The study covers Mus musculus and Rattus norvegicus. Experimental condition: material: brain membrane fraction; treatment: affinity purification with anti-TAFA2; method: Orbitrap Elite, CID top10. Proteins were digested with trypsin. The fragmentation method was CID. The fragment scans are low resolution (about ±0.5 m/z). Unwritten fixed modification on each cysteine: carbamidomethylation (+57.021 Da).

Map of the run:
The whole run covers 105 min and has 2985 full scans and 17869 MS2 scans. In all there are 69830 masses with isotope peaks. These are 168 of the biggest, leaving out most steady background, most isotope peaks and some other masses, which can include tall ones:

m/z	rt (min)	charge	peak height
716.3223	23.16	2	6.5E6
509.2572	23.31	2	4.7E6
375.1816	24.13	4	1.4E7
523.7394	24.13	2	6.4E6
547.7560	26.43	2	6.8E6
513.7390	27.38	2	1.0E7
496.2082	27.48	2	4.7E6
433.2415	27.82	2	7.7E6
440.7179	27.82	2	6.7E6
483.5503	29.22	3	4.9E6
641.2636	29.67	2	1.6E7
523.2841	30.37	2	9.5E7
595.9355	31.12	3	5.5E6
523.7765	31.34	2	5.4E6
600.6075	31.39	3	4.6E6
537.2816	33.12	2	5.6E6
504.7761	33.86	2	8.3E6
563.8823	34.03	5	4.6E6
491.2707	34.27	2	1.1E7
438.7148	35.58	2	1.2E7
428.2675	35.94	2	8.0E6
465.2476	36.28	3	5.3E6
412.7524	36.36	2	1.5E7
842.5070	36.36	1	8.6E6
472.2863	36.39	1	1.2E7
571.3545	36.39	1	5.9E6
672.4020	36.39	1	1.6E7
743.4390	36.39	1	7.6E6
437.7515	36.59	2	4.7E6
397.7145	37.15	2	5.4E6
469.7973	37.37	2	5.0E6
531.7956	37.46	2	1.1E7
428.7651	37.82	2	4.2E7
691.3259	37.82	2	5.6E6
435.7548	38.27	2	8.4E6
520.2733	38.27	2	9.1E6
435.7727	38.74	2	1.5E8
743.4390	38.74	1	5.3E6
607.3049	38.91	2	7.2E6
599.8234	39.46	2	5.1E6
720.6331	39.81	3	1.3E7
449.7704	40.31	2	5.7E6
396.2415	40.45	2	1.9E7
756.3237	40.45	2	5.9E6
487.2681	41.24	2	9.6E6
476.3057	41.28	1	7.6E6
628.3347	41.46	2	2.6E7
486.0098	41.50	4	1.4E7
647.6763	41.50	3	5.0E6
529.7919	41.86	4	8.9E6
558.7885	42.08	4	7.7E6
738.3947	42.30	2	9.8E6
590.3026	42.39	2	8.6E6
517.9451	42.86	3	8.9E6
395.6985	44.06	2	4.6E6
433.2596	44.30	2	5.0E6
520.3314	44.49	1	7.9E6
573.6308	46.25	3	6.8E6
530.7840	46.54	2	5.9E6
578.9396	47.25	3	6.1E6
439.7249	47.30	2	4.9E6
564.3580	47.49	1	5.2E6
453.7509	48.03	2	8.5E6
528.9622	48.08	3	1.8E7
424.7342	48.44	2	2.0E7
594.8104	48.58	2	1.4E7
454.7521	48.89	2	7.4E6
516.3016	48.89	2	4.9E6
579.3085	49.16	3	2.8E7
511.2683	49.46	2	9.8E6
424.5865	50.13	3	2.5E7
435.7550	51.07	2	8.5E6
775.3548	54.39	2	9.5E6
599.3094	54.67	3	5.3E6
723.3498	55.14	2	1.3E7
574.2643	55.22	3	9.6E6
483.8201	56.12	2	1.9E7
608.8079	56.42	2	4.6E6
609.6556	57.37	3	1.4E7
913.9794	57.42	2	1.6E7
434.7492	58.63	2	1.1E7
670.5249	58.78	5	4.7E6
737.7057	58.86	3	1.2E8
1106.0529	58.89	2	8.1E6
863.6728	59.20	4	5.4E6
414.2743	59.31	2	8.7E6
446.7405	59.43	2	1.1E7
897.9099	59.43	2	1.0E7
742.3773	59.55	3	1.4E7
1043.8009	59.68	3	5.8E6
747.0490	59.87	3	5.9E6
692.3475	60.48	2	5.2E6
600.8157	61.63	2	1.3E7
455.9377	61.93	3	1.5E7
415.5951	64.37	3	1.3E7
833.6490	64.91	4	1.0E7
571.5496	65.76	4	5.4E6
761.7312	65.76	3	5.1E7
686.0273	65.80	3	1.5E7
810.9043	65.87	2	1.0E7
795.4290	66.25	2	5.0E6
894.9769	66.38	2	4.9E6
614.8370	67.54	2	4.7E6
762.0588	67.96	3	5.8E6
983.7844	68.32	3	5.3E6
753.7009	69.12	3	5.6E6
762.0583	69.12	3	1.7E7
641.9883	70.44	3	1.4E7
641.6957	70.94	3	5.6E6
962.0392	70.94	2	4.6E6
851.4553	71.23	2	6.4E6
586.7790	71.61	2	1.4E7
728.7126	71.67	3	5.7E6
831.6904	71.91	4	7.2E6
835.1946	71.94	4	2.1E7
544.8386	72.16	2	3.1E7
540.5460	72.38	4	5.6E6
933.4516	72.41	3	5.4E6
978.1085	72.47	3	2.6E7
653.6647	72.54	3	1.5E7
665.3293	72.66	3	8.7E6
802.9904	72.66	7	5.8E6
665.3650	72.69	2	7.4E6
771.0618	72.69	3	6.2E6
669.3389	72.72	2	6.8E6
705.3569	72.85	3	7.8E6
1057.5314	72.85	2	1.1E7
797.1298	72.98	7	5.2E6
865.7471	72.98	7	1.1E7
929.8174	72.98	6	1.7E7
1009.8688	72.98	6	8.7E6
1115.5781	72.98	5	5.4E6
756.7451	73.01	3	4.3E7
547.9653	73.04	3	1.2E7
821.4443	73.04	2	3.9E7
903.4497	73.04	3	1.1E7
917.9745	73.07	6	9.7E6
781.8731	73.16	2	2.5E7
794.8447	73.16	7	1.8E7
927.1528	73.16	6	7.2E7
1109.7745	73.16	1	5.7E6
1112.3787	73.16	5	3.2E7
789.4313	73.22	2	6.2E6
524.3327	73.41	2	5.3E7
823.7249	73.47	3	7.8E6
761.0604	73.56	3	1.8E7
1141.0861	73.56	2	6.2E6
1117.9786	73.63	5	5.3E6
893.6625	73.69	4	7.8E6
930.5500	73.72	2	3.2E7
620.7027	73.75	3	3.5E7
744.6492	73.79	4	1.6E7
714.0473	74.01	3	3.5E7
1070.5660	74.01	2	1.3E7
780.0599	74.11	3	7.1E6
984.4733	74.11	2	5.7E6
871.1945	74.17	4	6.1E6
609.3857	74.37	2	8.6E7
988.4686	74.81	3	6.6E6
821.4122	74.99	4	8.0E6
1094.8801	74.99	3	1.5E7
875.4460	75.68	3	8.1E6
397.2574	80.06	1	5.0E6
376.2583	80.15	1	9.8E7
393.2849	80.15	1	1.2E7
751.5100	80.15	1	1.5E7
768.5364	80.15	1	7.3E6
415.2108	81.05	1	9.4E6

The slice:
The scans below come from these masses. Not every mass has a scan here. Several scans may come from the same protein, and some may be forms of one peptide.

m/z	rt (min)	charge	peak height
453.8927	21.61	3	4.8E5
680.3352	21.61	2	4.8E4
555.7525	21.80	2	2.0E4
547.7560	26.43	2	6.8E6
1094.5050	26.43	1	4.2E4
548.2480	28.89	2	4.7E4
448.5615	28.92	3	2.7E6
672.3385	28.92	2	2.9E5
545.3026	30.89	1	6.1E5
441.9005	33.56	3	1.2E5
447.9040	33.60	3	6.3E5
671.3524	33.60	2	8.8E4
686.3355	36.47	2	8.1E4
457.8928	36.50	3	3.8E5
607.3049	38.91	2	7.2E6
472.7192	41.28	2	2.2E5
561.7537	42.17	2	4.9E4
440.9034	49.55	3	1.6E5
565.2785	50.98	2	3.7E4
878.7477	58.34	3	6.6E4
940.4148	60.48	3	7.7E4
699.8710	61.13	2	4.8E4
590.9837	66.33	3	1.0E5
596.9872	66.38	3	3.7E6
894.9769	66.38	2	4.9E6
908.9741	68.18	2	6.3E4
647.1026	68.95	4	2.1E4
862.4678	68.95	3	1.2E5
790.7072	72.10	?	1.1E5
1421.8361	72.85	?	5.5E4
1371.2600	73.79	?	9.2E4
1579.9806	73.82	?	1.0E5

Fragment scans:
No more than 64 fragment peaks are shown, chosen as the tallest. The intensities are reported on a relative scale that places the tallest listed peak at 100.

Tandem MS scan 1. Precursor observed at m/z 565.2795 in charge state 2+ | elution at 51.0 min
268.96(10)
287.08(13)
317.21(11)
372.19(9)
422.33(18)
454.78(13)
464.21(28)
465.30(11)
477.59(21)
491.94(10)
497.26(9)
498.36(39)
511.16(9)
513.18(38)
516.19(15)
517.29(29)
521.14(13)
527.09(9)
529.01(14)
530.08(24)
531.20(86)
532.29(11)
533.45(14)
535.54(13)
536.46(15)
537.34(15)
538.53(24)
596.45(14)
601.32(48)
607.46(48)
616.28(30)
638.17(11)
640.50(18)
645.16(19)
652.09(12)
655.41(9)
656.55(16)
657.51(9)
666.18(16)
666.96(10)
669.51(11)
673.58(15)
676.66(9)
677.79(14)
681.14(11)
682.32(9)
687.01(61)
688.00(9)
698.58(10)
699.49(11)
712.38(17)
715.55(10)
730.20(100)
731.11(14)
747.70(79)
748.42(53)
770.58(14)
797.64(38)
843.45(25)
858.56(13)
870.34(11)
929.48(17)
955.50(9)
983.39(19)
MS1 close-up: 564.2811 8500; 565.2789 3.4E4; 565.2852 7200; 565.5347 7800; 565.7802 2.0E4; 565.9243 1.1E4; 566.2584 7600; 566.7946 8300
Likeliest peptide: (fo)-EEIEHFGIK
Match confidence: tentative, 45%
Protein: Septin-4 (Septin4, P28661), if the peptide is right
Peaks accounted for: 268.96 (b2-H2O), 287.08 (b2), 317.21 (y3), 372.19 (a3), 422.33 (y7++), 464.21 (y4), 465.30 (y4 iso1), 511.16 (b4-H2O), 601.32 (y5), 666.18 (b5), 730.20 (y6), 731.11 (y6 iso1), 843.45 (y7), 870.34 (b7), 983.39 (b8)

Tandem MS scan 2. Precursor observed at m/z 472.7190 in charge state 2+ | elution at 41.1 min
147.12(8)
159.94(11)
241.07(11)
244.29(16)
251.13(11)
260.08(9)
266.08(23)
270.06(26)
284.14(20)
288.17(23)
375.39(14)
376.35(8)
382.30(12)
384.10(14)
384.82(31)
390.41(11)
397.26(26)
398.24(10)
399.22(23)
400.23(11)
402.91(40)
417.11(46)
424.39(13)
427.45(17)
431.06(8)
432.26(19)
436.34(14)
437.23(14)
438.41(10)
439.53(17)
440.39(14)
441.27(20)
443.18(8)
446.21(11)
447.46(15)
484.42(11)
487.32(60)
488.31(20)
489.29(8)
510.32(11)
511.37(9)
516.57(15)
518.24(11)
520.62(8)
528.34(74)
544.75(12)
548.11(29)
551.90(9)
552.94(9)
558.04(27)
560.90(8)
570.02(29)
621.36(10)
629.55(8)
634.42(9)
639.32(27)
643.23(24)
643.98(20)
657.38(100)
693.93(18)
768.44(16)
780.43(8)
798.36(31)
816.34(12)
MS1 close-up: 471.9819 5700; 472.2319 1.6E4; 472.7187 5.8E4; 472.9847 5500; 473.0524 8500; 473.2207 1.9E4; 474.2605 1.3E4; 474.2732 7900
Likeliest peptide: (fo)-MQEMLHK
Match confidence: good, 90%
Protein: Septin-4 (Septin4, P28661)
Peaks accounted for: 147.12 (y1), 159.94 (b1), 260.08 (a2), 270.06 (b2-H2O), 284.14 (y2), 288.17 (b2), 397.26 (y3), 398.24 (y3 iso1), 399.22 (b3-H2O), 417.11 (b3), 528.34 (y4), 548.11 (b4), 639.32 (y5-H2O), 643.23 (b5-H2O), 657.38 (y5), 780.43 (b6-H2O), 798.36 (b6)

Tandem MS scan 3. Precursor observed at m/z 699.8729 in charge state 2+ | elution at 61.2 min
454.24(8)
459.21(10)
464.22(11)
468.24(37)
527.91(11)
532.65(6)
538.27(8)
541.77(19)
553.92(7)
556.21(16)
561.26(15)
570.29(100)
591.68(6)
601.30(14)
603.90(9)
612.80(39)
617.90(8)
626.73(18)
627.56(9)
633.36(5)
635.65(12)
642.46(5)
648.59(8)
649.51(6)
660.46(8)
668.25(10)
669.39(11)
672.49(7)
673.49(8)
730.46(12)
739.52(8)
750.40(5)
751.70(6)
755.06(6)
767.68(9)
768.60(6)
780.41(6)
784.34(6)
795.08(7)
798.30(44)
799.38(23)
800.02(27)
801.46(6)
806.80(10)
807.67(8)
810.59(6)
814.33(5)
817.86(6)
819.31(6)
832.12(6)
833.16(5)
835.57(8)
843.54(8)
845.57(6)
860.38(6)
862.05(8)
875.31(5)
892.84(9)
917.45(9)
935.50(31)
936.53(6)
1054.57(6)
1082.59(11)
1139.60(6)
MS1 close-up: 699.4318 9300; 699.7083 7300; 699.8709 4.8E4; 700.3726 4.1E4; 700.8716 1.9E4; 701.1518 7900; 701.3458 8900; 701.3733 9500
Likeliest peptide: (fo)-IREEIEHFGIK
Match confidence: fair, 70%
Protein: Septin-4 (Septin4, P28661), if the peptide is right
Peaks accounted for: 464.22 (y4), 468.24 (b7++), 538.27 (b4-H2O), 556.21 (b4), 570.29 (b9++), 601.30 (y5), 669.39 (b5), 730.46 (y6), 780.41 (b6-H2O), 798.30 (b6), 799.38 (b6 iso1), 843.54 (y7), 917.45 (b7-H2O), 935.50 (b7), 936.53 (b7 iso1), 1054.57 (a8), 1082.59 (b8), 1139.60 (b9)

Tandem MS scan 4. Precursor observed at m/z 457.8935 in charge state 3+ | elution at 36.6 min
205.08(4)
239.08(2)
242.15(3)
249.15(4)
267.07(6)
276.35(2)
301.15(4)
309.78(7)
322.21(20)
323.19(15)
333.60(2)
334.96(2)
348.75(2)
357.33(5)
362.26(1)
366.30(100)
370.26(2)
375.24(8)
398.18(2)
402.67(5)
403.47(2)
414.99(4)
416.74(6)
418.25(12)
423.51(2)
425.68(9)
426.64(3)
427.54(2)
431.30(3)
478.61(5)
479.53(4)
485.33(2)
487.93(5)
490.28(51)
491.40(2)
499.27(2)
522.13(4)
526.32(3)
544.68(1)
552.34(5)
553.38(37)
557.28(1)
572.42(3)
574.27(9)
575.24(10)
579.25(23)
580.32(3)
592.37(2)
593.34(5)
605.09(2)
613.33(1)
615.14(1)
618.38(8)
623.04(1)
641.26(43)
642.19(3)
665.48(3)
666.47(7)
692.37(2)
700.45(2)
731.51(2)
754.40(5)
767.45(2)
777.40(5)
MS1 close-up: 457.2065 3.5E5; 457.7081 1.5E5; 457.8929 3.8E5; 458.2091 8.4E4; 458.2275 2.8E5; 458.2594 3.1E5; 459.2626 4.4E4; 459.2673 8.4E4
Likeliest peptide: (fo)-THMQDLKDVTR
Match confidence: good, 85%
Protein: Septin-4 (Septin4, P28661)
Peaks accounted for: 249.15 (b2-H2O), 267.07 (b2), 309.78 (y5++), 366.30 (y6++), 375.24 (y3), 398.18 (b3), 487.93 (y8++), 490.28 (y4), 491.40 (y4 iso1), 499.27 (b8++), 526.32 (b4), 553.38 (y9++), 618.38 (y5), 641.26 (b5), 642.19 (b5 iso1), 754.40 (b6)

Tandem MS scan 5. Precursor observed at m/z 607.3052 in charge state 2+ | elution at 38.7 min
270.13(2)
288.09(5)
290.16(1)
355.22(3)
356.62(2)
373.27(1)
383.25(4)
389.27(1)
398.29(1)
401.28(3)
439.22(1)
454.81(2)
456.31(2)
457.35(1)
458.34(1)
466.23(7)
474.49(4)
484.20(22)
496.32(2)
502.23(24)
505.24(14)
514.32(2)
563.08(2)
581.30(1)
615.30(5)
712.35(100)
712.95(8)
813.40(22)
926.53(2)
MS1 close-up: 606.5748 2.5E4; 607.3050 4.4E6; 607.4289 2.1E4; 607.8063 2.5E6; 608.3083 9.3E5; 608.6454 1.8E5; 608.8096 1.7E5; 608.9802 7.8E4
Likeliest peptide: ADTLTPPEVDR
Match confidence: firm, 99%
Protein: Septin-4 (Septin4, P28661)
Peaks accounted for: 270.13 (b3-H2O), 288.09 (b3), 290.16 (y2), 356.62 (y6++), 383.25 (b4-H2O), 401.28 (b4), 484.20 (b5-H2O), 502.23 (b5), 505.24 (y9-H2O++), 581.30 (b6-H2O), 615.30 (y5), 712.35 (y6), 813.40 (y7)

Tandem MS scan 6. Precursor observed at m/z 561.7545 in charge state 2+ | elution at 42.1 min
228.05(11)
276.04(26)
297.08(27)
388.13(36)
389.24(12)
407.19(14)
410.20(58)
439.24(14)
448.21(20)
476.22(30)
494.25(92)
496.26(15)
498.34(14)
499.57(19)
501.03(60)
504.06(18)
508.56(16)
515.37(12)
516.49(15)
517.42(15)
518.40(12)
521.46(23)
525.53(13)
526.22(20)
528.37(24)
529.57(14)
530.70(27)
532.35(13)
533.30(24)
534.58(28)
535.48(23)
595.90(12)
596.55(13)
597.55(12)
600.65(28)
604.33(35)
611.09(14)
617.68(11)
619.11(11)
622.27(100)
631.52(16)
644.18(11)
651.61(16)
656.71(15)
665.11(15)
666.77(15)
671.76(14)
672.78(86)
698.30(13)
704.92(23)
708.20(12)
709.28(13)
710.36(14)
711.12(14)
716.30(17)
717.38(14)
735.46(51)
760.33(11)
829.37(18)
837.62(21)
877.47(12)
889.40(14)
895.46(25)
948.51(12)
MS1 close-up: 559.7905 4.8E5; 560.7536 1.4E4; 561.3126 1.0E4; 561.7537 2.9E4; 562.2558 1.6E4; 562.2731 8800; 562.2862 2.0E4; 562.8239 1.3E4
Likeliest peptide: (fo)-AQCIQSMTR
Match confidence: good, 90%
Protein: Septin-4 (Septin4, P28661)
Peaks accounted for: 228.05 (b2), 276.04 (y2), 388.13 (b3), 407.19 (y3), 448.21 (y7++), 476.22 (y4-H2O), 494.25 (y4), 622.27 (y5), 698.30 (b6-H2O), 716.30 (b6), 735.46 (y6), 829.37 (b7-H2O), 895.46 (y7)

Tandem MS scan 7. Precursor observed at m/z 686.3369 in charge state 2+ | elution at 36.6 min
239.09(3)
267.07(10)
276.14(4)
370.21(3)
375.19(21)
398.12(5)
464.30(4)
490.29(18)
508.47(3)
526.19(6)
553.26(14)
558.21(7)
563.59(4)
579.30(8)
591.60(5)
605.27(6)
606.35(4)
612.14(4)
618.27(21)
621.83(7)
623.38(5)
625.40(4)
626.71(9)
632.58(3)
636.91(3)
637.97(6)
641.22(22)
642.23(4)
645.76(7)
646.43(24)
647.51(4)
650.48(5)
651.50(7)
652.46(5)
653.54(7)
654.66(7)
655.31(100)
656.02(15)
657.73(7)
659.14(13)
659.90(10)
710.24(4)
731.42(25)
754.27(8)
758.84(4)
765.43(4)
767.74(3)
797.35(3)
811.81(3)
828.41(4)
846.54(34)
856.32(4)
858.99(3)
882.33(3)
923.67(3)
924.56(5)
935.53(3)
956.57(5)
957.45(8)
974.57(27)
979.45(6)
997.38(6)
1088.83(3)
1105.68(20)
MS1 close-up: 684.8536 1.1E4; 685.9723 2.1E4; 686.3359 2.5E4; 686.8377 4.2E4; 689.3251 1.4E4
Same neutral mass as scan 4, in a different charge state and at about the same time. Shared peaks include scan 4's b3, b4, b5, b6, y3, y4, y5 and y9++.
Likeliest peptide: (fo)-THMQDLKDVTR
Match confidence: fair, 80%
Other contenders: T(fo)HMQDLKDVTR [speculative, 5%]
The peaks do not settle the modification site.
Protein: Septin-4 (Septin4, P28661)
Peaks accounted for (best match): 239.09 (a2), 267.07 (b2), 276.14 (y2), 370.21 (a3), 375.19 (y3), 398.12 (b3), 490.29 (y4), 526.19 (b4), 553.26 (y9++), 618.27 (y5), 621.83 (y10++), 641.22 (b5), 642.23 (b5 iso1), 731.42 (y6), 754.27 (b6), 828.41 (y7-H2O), 846.54 (y7), 882.33 (b7), 956.57 (y8-H2O), 957.45 (y8-NH3), 974.57 (y8), 979.45 (b8-H2O), 997.38 (b8), 1105.68 (y9)

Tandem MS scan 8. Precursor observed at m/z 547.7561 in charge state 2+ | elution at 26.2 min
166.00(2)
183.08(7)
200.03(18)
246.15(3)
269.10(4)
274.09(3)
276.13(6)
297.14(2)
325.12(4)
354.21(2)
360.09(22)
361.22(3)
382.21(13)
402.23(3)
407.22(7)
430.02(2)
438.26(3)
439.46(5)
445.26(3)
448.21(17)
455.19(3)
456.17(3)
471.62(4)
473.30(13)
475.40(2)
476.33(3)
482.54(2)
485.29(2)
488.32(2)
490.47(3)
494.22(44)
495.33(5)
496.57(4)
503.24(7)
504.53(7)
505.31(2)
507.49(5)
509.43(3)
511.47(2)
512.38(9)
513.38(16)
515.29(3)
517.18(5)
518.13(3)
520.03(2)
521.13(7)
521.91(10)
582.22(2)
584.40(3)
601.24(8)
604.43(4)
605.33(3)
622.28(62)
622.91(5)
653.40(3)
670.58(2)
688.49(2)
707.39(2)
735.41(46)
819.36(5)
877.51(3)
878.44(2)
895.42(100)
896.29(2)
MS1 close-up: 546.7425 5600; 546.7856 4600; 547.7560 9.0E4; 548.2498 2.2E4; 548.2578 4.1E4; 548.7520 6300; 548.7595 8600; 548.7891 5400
Relative to scan 6, the neutral mass is about 28.00 Da lighter. The peaks in common include scan 6's y2, y3, y4, y5, y6, y7 and y7++. Shifted by that mass: that scan's b2 to 200.03, b3 to 360.09.
Likeliest peptide: AQCIQSMTR
Match confidence: firm, 99%
Protein: Septin-4 (Septin4, P28661)
Peaks accounted for: 183.08 (b2-NH3), 200.03 (b2), 276.13 (y2), 360.09 (b3), 361.22 (b3 iso1), 407.22 (y3), 448.21 (y7++), 455.19 (b4-H2O), 456.17 (b4-NH3), 473.30 (b4), 494.22 (y4), 495.33 (y4 iso1), 512.38 (y8++), 601.24 (b5), 622.28 (y5), 735.41 (y6), 819.36 (b7), 895.42 (y7), 896.29 (y7 iso1)

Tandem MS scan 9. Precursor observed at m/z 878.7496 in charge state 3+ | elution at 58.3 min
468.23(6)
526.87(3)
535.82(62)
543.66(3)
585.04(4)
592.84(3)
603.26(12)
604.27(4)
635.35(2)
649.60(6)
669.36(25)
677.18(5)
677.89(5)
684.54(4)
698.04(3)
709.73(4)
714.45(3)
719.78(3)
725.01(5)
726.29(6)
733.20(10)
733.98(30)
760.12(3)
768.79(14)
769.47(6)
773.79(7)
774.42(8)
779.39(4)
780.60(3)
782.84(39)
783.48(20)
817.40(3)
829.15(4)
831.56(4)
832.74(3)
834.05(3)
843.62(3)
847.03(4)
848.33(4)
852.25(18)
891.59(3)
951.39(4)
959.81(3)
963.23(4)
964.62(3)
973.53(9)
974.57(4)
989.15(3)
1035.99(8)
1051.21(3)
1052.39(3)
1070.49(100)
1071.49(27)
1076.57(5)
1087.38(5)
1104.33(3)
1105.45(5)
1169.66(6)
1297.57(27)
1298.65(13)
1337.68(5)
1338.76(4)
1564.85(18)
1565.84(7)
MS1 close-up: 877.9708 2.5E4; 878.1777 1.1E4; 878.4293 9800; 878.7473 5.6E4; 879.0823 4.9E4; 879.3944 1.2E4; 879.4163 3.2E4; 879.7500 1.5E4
Likeliest peptide: LTRES(ph)GTDFPIPAVPPGTDPETEK
Match confidence: speculative, 35%
Other contenders: LTRESGT(ph)DFPIPAVPPGTDPETEK [speculative, 25%]; LT(ph)RESGTDFPIPAVPPGTDPETEK [speculative, 25%]
The peaks do not settle the modification site.
Protein: Septin-4 (Septin4, P28661)
Peaks accounted for (best match): 535.82 (y10++), 592.84 (b10++), 603.26 (y5), 604.27 (y5 iso1), 669.36 (y13++), 684.54 (b13-H3PO4++), 698.04 (b12++), 733.20 (b13++), 782.84 (b14++ or b15-H3PO4++), 973.53 (y9), 974.57 (y9 iso1), 1070.49 (y10), 1071.49 (y10 iso1), 1087.38 (b9), 1169.66 (y11), 1297.57 (b11), 1298.65 (b11 iso1), 1337.68 (y13), 1338.76 (y13 iso1), 1564.85 (b14), 1565.84 (b14 iso1)

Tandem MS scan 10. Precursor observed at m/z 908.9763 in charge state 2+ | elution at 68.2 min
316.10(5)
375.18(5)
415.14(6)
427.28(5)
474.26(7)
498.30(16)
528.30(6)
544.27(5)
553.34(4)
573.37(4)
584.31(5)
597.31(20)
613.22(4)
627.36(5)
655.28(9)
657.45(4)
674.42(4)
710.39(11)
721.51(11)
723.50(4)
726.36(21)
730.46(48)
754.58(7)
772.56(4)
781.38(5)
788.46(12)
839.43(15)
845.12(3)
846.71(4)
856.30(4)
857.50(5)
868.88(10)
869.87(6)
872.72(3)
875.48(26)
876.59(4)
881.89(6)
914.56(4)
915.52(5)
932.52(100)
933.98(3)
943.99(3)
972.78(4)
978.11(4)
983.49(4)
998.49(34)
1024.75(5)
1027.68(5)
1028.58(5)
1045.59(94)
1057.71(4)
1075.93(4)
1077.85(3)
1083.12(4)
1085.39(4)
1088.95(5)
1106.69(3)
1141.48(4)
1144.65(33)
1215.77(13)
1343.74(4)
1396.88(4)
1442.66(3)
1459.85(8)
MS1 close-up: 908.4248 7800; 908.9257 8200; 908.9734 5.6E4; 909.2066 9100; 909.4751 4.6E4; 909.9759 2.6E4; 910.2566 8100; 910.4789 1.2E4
Likeliest peptide: (fo)-ESIPFAVIGSNTVVEAR
Match confidence: tentative, 55%
Other contenders: ES(fo)IPFAVIGSNTVVEAR [speculative, 30%]
The peaks do not settle the modification site.
Protein: Septin-4 (Septin4, P28661)
Peaks accounted for (best match): 375.18 (y3), 427.28 (a4), 474.26 (y4), 573.37 (y5), 584.31 (b5-H2O), 655.28 (b6-H2O), 657.45 (y6-NH3), 674.42 (y6), 721.51 (y14-H2O++), 730.46 (y14++), 788.46 (y7), 875.48 (y8), 876.59 (y8 iso1), 915.52 (y9-NH3), 932.52 (y9), 1028.58 (y10-NH3), 1045.59 (y10), 1144.65 (y11), 1215.77 (y12), 1343.74 (b13), 1459.85 (y14)

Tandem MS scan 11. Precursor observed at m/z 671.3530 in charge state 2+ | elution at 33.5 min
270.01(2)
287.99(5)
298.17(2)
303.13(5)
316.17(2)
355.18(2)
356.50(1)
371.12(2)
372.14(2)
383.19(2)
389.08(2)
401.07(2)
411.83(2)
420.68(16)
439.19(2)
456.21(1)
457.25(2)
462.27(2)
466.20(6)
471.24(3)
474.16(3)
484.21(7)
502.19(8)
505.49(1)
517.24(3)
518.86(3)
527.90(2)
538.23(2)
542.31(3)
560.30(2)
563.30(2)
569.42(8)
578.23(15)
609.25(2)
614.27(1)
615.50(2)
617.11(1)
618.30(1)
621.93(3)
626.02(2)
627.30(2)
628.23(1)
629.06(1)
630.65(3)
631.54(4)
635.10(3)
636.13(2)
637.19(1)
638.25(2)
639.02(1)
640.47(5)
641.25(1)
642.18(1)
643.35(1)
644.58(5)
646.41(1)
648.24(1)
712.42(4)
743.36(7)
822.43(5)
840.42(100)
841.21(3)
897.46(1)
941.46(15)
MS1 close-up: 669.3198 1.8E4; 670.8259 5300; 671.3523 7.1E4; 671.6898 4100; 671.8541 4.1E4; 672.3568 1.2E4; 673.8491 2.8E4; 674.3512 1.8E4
Compared with scan 5, this peptide measures about 128.10 Da heavier. The peaks in common include that scan's b3 and b5. Moved by the same mass, divided by the ion's charge: that scan's y5 to 743.36 (y6 here), y6 to 840.42 (y7 here), y6++ to 420.68 (y7++ here), y7 to 941.46 (y8 here).
Likeliest peptide: ADTLTPPEVDRK
Match confidence: firm, 99%
Protein: Septin-4 (Septin4, P28661)
Peaks accounted for: 270.01 (b3-H2O), 287.99 (b3), 303.13 (y2), 383.19 (b4-H2O), 420.68 (y7++), 471.24 (y8++), 474.16 (a5), 484.21 (b5-H2O), 502.19 (b5), 517.24 (y4), 569.42 (y10-H2O++), 578.23 (y10++), 743.36 (y6), 822.43 (y7-H2O), 840.42 (y7), 941.46 (y8)

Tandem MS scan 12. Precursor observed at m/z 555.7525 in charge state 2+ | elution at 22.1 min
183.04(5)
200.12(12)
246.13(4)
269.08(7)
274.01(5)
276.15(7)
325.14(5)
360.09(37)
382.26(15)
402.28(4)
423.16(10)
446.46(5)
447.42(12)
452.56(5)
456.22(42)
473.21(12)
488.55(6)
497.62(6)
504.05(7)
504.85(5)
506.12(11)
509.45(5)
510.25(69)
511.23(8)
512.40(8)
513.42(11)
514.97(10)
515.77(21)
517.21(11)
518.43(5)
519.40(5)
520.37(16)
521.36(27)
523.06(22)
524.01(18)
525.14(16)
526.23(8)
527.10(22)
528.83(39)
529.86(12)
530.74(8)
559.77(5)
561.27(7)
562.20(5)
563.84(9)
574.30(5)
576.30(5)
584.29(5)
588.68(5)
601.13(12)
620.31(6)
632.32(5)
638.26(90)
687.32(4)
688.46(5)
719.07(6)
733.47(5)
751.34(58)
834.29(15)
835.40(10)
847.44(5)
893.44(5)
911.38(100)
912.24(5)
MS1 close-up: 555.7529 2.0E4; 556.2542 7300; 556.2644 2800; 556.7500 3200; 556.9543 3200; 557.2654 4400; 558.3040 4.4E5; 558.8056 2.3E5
Relative to scan 8, this peptide measures about 15.99 Da heavier. Shared peaks include that scan's b2, b3, b4, b5 and y2. Shifted by that mass: that scan's y3 to 423.16, y4 to 510.25, y5 to 638.26, y6 to 751.34, y7 to 911.38.
Likeliest peptide: AQCIQSM(ox)TR
Match confidence: firm, 99%
Protein: Septin-4 (Septin4, P28661)
Peaks accounted for: 183.04 (b2-NH3), 200.12 (b2), 276.15 (y2), 360.09 (b3), 423.16 (y3), 456.22 (y7++), 473.21 (b4), 510.25 (y4), 511.23 (y4 iso1), 520.37 (y8++), 584.29 (b5-NH3), 601.13 (b5), 620.31 (y5-H2O), 638.26 (y5), 751.34 (y6), 893.44 (y7-H2O), 911.38 (y7), 912.24 (y7 iso1)

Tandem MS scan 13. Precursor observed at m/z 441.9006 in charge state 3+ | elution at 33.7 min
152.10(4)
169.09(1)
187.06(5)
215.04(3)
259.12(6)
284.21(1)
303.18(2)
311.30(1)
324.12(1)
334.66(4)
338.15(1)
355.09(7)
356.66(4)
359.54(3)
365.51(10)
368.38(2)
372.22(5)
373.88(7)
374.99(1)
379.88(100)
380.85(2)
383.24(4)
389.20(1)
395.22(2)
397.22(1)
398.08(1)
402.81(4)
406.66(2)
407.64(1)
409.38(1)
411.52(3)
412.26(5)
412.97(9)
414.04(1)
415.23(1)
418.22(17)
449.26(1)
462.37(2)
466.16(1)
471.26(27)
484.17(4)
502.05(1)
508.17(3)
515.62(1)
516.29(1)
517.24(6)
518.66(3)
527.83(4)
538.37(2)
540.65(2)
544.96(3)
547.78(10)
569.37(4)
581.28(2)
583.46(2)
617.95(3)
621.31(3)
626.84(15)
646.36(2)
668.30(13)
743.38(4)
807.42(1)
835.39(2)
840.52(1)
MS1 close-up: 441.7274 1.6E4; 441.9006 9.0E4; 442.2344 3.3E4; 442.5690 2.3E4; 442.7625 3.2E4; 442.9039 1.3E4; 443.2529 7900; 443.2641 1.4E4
Compared with scan 11, this peptide measures about 18.01 Da lighter. The peaks in common include that scan's y2, y4, y6 and y8++. Shifted by that mass, divided by the ion's charge: that scan's b5 to 484.17, y10++ to 569.37.
Likeliest peptide: ADT(-h2o)LTPPEVDRK
Match confidence: good, 85%
Protein: Septin-4 (Septin4, P28661)
Peaks accounted for: 152.10 (y2++), 187.06 (b2), 259.12 (y4++), 303.18 (y2), 372.22 (y6++), 379.88 (y10+++), 383.24 (b4), 418.22 (y3), 471.26 (y8++), 484.17 (b5), 517.24 (y4), 527.83 (y9++), 569.37 (y10++), 626.84 (y11++), 646.36 (y5), 743.38 (y6)

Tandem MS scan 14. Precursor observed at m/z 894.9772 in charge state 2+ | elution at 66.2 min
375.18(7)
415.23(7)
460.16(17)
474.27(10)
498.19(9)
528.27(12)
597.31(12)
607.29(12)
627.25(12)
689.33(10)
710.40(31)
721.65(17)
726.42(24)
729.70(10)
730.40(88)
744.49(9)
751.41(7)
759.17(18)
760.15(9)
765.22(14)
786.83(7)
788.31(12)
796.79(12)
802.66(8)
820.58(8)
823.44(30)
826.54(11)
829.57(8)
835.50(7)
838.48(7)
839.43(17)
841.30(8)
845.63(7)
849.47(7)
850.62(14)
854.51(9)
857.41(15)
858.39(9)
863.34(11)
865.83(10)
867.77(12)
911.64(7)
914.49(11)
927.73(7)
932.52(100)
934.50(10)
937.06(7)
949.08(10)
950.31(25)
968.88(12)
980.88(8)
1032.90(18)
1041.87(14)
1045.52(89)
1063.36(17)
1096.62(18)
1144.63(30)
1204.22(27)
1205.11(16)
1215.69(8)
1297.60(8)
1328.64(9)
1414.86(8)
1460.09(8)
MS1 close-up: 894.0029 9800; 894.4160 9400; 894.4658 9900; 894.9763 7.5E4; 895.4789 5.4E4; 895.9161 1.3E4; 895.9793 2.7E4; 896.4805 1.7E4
Likeliest peptide: ESIPFAVIGSNTVVEAR
Match confidence: firm, 99%
Protein: Septin-4 (Septin4, P28661)
Peaks accounted for: 375.18 (y3), 474.27 (y4), 627.25 (b6-H2O), 726.42 (b7-H2O), 730.40 (y14++), 744.49 (b7), 786.83 (y15++), 788.31 (y7), 839.43 (b8-H2O), 857.41 (b8), 858.39 (b8 iso1), 914.49 (b9), 932.52 (y9), 1045.52 (y10), 1144.63 (y11), 1215.69 (y12), 1297.60 (b13-H2O), 1414.86 (b14)

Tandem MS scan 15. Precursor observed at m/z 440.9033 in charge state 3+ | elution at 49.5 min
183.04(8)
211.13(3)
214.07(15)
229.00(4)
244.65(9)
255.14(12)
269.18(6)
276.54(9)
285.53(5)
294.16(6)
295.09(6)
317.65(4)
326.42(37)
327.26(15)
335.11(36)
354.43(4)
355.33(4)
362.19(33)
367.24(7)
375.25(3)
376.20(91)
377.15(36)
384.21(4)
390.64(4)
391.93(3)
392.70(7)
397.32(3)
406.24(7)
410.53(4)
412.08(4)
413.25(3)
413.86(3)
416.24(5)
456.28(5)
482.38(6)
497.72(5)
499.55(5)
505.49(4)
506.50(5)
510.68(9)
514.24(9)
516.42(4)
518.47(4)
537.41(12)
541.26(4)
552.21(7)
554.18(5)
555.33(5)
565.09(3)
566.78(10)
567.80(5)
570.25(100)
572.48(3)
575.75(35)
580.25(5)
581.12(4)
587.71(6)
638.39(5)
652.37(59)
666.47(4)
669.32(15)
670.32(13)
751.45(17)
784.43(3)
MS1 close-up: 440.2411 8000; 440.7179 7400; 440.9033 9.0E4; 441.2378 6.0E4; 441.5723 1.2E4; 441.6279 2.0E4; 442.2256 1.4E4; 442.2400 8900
Likeliest peptide: GLRPLDVEFM(ox)K
Match confidence: firm, 99%
Protein: Septin-4 (Septin4, P28661)
Peaks accounted for: 269.18 (b5++), 294.16 (y2), 326.42 (b6++ or y5-H2O++), 335.11 (y5++), 376.20 (b7++), 392.70 (y6++), 406.24 (b4-H2O), 497.72 (y8++), 514.24 (b9++), 537.41 (b5), 552.21 (y4-H2O), 566.78 (y9-H2O++), 570.25 (y4), 575.75 (y9++), 652.37 (b6), 669.32 (y5), 751.45 (b7), 784.43 (y6)

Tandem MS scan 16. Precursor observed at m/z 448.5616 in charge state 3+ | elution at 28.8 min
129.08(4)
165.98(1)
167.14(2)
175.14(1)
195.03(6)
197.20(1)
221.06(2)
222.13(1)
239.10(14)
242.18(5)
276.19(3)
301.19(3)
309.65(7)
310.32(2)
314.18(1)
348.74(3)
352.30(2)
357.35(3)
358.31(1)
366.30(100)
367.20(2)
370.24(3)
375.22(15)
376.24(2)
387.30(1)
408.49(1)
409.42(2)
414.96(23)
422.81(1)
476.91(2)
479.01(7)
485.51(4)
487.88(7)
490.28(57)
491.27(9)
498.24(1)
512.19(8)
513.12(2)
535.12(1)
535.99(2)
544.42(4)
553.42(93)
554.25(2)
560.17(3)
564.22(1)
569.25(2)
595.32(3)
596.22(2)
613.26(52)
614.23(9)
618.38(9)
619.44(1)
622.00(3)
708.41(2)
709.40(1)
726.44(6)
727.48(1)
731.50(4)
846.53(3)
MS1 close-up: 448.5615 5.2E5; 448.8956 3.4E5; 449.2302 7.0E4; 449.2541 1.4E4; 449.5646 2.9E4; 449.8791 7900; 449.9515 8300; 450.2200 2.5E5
Against scan 4, this peptide measures about 28.00 Da lighter. Recurring here: that scan's y3, y4, y5, y5++, y6++, y8++ and y9++. Moved by the same mass: that scan's b2 to 239.10, b3 to 370.24, b5 to 613.26, b6 to 726.44.
Likeliest peptide: THMQDLKDVTR
Match confidence: firm, 99%
Protein: Septin-4 (Septin4, P28661)
Peaks accounted for: 239.10 (b2), 276.19 (y2), 309.65 (y5++), 366.30 (y6++), 370.24 (b3), 375.22 (y3), 376.24 (y3 iso1), 414.96 (y7-H2O++ or y10+++), 487.88 (y8++), 490.28 (y4), 491.27 (y4 iso1), 544.42 (y9-H2O++), 553.42 (y9++), 595.32 (b5-H2O), 613.26 (b5), 614.23 (b5 iso1), 618.38 (y5), 619.44 (y5 iso1), 622.00 (y10++), 708.41 (b6-H2O), 709.40 (b6-H2O iso1), 726.44 (b6), 727.48 (b6 iso1), 731.50 (y6), 846.53 (y7)

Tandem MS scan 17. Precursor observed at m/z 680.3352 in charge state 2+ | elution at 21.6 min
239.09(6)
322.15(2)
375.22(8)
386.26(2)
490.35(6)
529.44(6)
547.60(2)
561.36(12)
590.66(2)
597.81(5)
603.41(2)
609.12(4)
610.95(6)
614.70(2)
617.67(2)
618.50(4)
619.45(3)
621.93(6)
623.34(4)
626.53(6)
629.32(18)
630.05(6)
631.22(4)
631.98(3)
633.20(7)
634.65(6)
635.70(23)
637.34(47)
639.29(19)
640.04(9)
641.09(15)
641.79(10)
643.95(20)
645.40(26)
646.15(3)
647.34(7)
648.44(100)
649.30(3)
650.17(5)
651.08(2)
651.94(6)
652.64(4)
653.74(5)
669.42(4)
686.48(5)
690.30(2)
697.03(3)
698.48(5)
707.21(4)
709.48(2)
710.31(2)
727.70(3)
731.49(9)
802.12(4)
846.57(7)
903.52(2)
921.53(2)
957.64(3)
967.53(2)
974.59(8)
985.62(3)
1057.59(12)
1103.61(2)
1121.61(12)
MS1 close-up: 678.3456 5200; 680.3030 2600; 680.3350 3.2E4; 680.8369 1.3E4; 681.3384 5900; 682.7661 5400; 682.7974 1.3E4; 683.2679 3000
Compared with scan 16, this peptide measures about 15.99 Da heavier. The peaks in common include that scan's b2, y3, y4, y5, y6 and y7. Shifted by that mass, divided by the ion's charge: that scan's b3 to 386.26, b5 to 629.32, y9++ to 561.36, y10++ to 630.05.
Likeliest peptide: THM(ox)QDLKDVTR
Match confidence: firm, 99%
Protein: Septin-4 (Septin4, P28661)
Peaks accounted for: 239.09 (b2), 375.22 (y3), 386.26 (b3), 490.35 (y4), 561.36 (y9++), 618.50 (y5), 629.32 (b5), 630.05 (y10++), 731.49 (y6), 846.57 (y7), 967.53 (b8-H2O), 974.59 (y8), 985.62 (b8), 1103.61 (y9-H2O), 1121.61 (y9)

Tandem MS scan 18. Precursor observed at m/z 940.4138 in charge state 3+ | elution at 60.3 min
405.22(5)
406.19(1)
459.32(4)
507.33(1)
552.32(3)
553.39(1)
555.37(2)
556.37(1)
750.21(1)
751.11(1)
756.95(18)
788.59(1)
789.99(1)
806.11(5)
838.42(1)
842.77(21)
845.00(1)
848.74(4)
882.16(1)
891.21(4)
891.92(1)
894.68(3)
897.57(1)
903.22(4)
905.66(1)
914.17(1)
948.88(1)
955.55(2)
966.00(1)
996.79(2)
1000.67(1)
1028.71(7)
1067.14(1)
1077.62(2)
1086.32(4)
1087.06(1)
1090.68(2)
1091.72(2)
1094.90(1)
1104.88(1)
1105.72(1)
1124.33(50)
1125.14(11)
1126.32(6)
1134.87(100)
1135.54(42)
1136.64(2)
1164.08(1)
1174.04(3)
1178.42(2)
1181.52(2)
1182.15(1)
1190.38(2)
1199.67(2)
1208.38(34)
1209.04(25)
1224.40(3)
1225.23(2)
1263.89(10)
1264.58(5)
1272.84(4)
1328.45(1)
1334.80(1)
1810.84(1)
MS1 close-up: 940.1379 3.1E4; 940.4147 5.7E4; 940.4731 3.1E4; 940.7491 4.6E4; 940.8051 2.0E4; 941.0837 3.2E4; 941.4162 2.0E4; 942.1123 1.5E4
Likeliest peptide: IYQFPDCDSDEDEDFKLQDQALK
Match confidence: firm, 99%
Protein: Septin-4 (Septin4, P28661)
Peaks accounted for: 405.22 (b3), 406.19 (b3 iso1), 459.32 (y4), 552.32 (b4), 553.39 (b4 iso1), 756.95 (y19+++), 842.77 (y21-H2O+++ or y21-NH3+++), 848.74 (y21+++), 891.21 (y15++), 1028.71 (y17++), 1086.32 (y18++), 1090.68 (y9), 1134.87 (y19++), 1208.38 (y20++), 1224.40 (b10-NH3), 1225.23 (b10-NH3 iso1), 1263.89 (y21-NH3++)

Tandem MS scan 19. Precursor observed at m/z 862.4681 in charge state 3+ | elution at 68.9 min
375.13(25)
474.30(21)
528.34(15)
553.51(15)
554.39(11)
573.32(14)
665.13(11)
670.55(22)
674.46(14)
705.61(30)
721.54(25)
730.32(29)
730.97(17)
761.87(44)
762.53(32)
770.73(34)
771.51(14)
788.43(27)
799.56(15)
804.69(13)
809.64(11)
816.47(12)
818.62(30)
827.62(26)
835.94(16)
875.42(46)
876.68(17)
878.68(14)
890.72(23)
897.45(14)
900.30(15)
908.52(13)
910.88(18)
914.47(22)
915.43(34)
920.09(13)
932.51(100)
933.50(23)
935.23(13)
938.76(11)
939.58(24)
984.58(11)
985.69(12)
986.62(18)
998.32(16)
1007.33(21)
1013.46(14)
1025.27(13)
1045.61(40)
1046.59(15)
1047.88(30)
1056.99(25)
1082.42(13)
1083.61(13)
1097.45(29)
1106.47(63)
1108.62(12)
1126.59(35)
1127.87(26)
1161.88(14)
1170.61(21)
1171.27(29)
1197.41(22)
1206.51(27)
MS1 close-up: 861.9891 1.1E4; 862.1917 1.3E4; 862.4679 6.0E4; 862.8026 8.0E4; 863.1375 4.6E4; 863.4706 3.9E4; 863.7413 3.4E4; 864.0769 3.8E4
Relative to scan 14, this peptide measures about 796.44 Da heavier. Recurring here: scan 14's y3, y4, y7, y9, y10 and y14++.
Likeliest peptide: LQDQALKESIPFAVIGSNTVVEAR
Match confidence: firm, 99%
Protein: Septin-4 (Septin4, P28661)
Peaks accounted for: 375.13 (y3), 474.30 (y4), 573.32 (y5), 674.46 (y6), 721.54 (b13++ or y14-H2O++), 730.32 (y14++), 761.87 (b14-H2O++), 770.73 (b14++), 788.43 (y7), 818.62 (b15-H2O++), 827.62 (b15++), 875.42 (y8), 908.52 (b8-H2O), 914.47 (y9-H2O), 915.43 (y9-NH3), 932.51 (y9), 933.50 (y9 iso1), 1013.46 (b9), 1045.61 (y10), 1046.59 (y10 iso1), 1106.47 (b21++), 1108.62 (b10-H2O), 1126.59 (b10), 1170.61 (b22++)

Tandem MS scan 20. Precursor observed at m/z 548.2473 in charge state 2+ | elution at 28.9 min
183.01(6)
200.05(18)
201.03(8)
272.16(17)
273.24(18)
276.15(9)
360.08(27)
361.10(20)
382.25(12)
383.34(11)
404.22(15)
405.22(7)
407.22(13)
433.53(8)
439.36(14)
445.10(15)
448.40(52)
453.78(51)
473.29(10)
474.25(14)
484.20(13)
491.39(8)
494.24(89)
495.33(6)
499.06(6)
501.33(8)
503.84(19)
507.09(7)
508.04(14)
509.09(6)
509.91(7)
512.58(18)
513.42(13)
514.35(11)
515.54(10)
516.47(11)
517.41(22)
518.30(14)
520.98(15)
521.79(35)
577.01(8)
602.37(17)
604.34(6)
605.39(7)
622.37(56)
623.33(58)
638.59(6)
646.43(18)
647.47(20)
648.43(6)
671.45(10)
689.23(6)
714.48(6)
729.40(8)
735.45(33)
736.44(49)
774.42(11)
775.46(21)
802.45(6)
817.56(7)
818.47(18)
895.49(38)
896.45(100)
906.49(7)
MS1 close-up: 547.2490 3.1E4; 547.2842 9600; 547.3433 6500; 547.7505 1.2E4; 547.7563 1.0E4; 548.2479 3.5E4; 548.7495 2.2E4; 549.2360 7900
Relative to scan 8, the neutral mass is about 0.98 Da heavier. The peaks in common include that scan's y2, y3, y4, y5, y6, y7 and y7++.
Likeliest peptide: AQ(deam)CIQSMTR
Match confidence: tentative, 55%
Other contenders: AQCIQ(deam)SMTR [tentative, 40%]
The peaks do not settle the modification site.
Protein: Septin-4 (Septin4, P28661)
Peaks accounted for (best match): 183.01 (b2-H2O), 276.15 (y2), 407.22 (y3), 448.40 (y7++), 474.25 (b4), 494.24 (y4), 495.33 (y4 iso1), 602.37 (b5), 604.34 (y5-H2O), 605.39 (y5-NH3), 622.37 (y5), 689.23 (b6), 735.45 (y6), 802.45 (b7-H2O), 895.49 (y7)

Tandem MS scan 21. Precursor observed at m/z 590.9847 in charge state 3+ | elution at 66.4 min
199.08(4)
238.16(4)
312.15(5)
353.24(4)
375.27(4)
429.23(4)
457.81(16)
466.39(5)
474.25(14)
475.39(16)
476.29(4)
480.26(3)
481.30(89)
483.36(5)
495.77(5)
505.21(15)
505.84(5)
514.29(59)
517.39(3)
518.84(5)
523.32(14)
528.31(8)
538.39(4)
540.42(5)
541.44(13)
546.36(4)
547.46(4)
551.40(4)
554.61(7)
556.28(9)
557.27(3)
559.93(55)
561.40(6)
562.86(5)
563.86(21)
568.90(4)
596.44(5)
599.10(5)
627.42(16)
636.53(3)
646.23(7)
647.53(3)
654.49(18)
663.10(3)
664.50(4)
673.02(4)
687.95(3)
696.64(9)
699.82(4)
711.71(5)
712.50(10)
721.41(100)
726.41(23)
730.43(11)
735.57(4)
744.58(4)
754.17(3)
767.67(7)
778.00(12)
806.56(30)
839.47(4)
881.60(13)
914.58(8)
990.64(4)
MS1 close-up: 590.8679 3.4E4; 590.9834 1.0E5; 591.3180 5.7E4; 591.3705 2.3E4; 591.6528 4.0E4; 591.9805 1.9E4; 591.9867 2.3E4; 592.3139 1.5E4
Likeliest peptide: unknown

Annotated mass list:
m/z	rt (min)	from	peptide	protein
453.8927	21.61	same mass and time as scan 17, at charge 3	THM(ox)QDLKDVTR	Septin4
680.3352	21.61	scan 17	THM(ox)QDLKDVTR	Septin4
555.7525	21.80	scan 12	AQCIQSM(ox)TR	Septin4
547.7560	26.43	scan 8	AQCIQSMTR	Septin4
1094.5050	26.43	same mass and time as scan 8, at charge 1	AQCIQSMTR	Septin4
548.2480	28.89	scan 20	AQ(deam)CIQSMTR (site uncertain)	Septin4
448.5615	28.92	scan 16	THMQDLKDVTR	Septin4
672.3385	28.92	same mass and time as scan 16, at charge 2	THMQDLKDVTR	Septin4
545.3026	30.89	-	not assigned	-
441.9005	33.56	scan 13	ADT(-h2o)LTPPEVDRK	Septin4
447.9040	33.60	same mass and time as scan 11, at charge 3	ADTLTPPEVDRK	Septin4
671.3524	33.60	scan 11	ADTLTPPEVDRK	Septin4
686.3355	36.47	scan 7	(fo)-THMQDLKDVTR (site uncertain)	Septin4
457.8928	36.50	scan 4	(fo)-THMQDLKDVTR	Septin4
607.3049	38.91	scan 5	ADTLTPPEVDR	Septin4
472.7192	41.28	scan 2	(fo)-MQEMLHK	Septin4
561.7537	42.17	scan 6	(fo)-AQCIQSMTR	Septin4
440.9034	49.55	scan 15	GLRPLDVEFM(ox)K	Septin4
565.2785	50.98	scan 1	(fo)-EEIEHFGIK (only a guess)	Septin4, if the peptide is right
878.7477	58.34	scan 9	LTRES(ph)GTDFPIPAVPPGTDPETEK (site uncertain)	Septin4
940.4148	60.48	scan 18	IYQFPDCDSDEDEDFKLQDQALK	Septin4
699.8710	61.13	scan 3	(fo)-IREEIEHFGIK (uncertain)	Septin4, if the peptide is right
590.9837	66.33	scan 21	not assigned	-
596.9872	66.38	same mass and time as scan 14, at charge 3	ESIPFAVIGSNTVVEAR	Septin4
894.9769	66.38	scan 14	ESIPFAVIGSNTVVEAR	Septin4
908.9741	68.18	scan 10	(fo)-ESIPFAVIGSNTVVEAR (site uncertain)	Septin4
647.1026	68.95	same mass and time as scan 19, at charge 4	LQDQALKESIPFAVIGSNTVVEAR	Septin4
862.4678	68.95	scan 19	LQDQALKESIPFAVIGSNTVVEAR	Septin4
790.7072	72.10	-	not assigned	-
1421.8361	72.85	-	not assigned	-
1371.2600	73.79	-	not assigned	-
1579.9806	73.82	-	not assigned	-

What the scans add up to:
- Scans 2, 4, 5, 6, 7, 8, 9, 10, 11, 12, 13, 14, 15, 16, 17, 18, 19 and 20: 10 peptides of Septin-4 (Septin4, P28661). These scans cover residues 266-276, 291-302, 317-356, 390-400, 409-417, 428-451 and 463-469 of its 478 residues. Scans 1 and 3 may belong here too.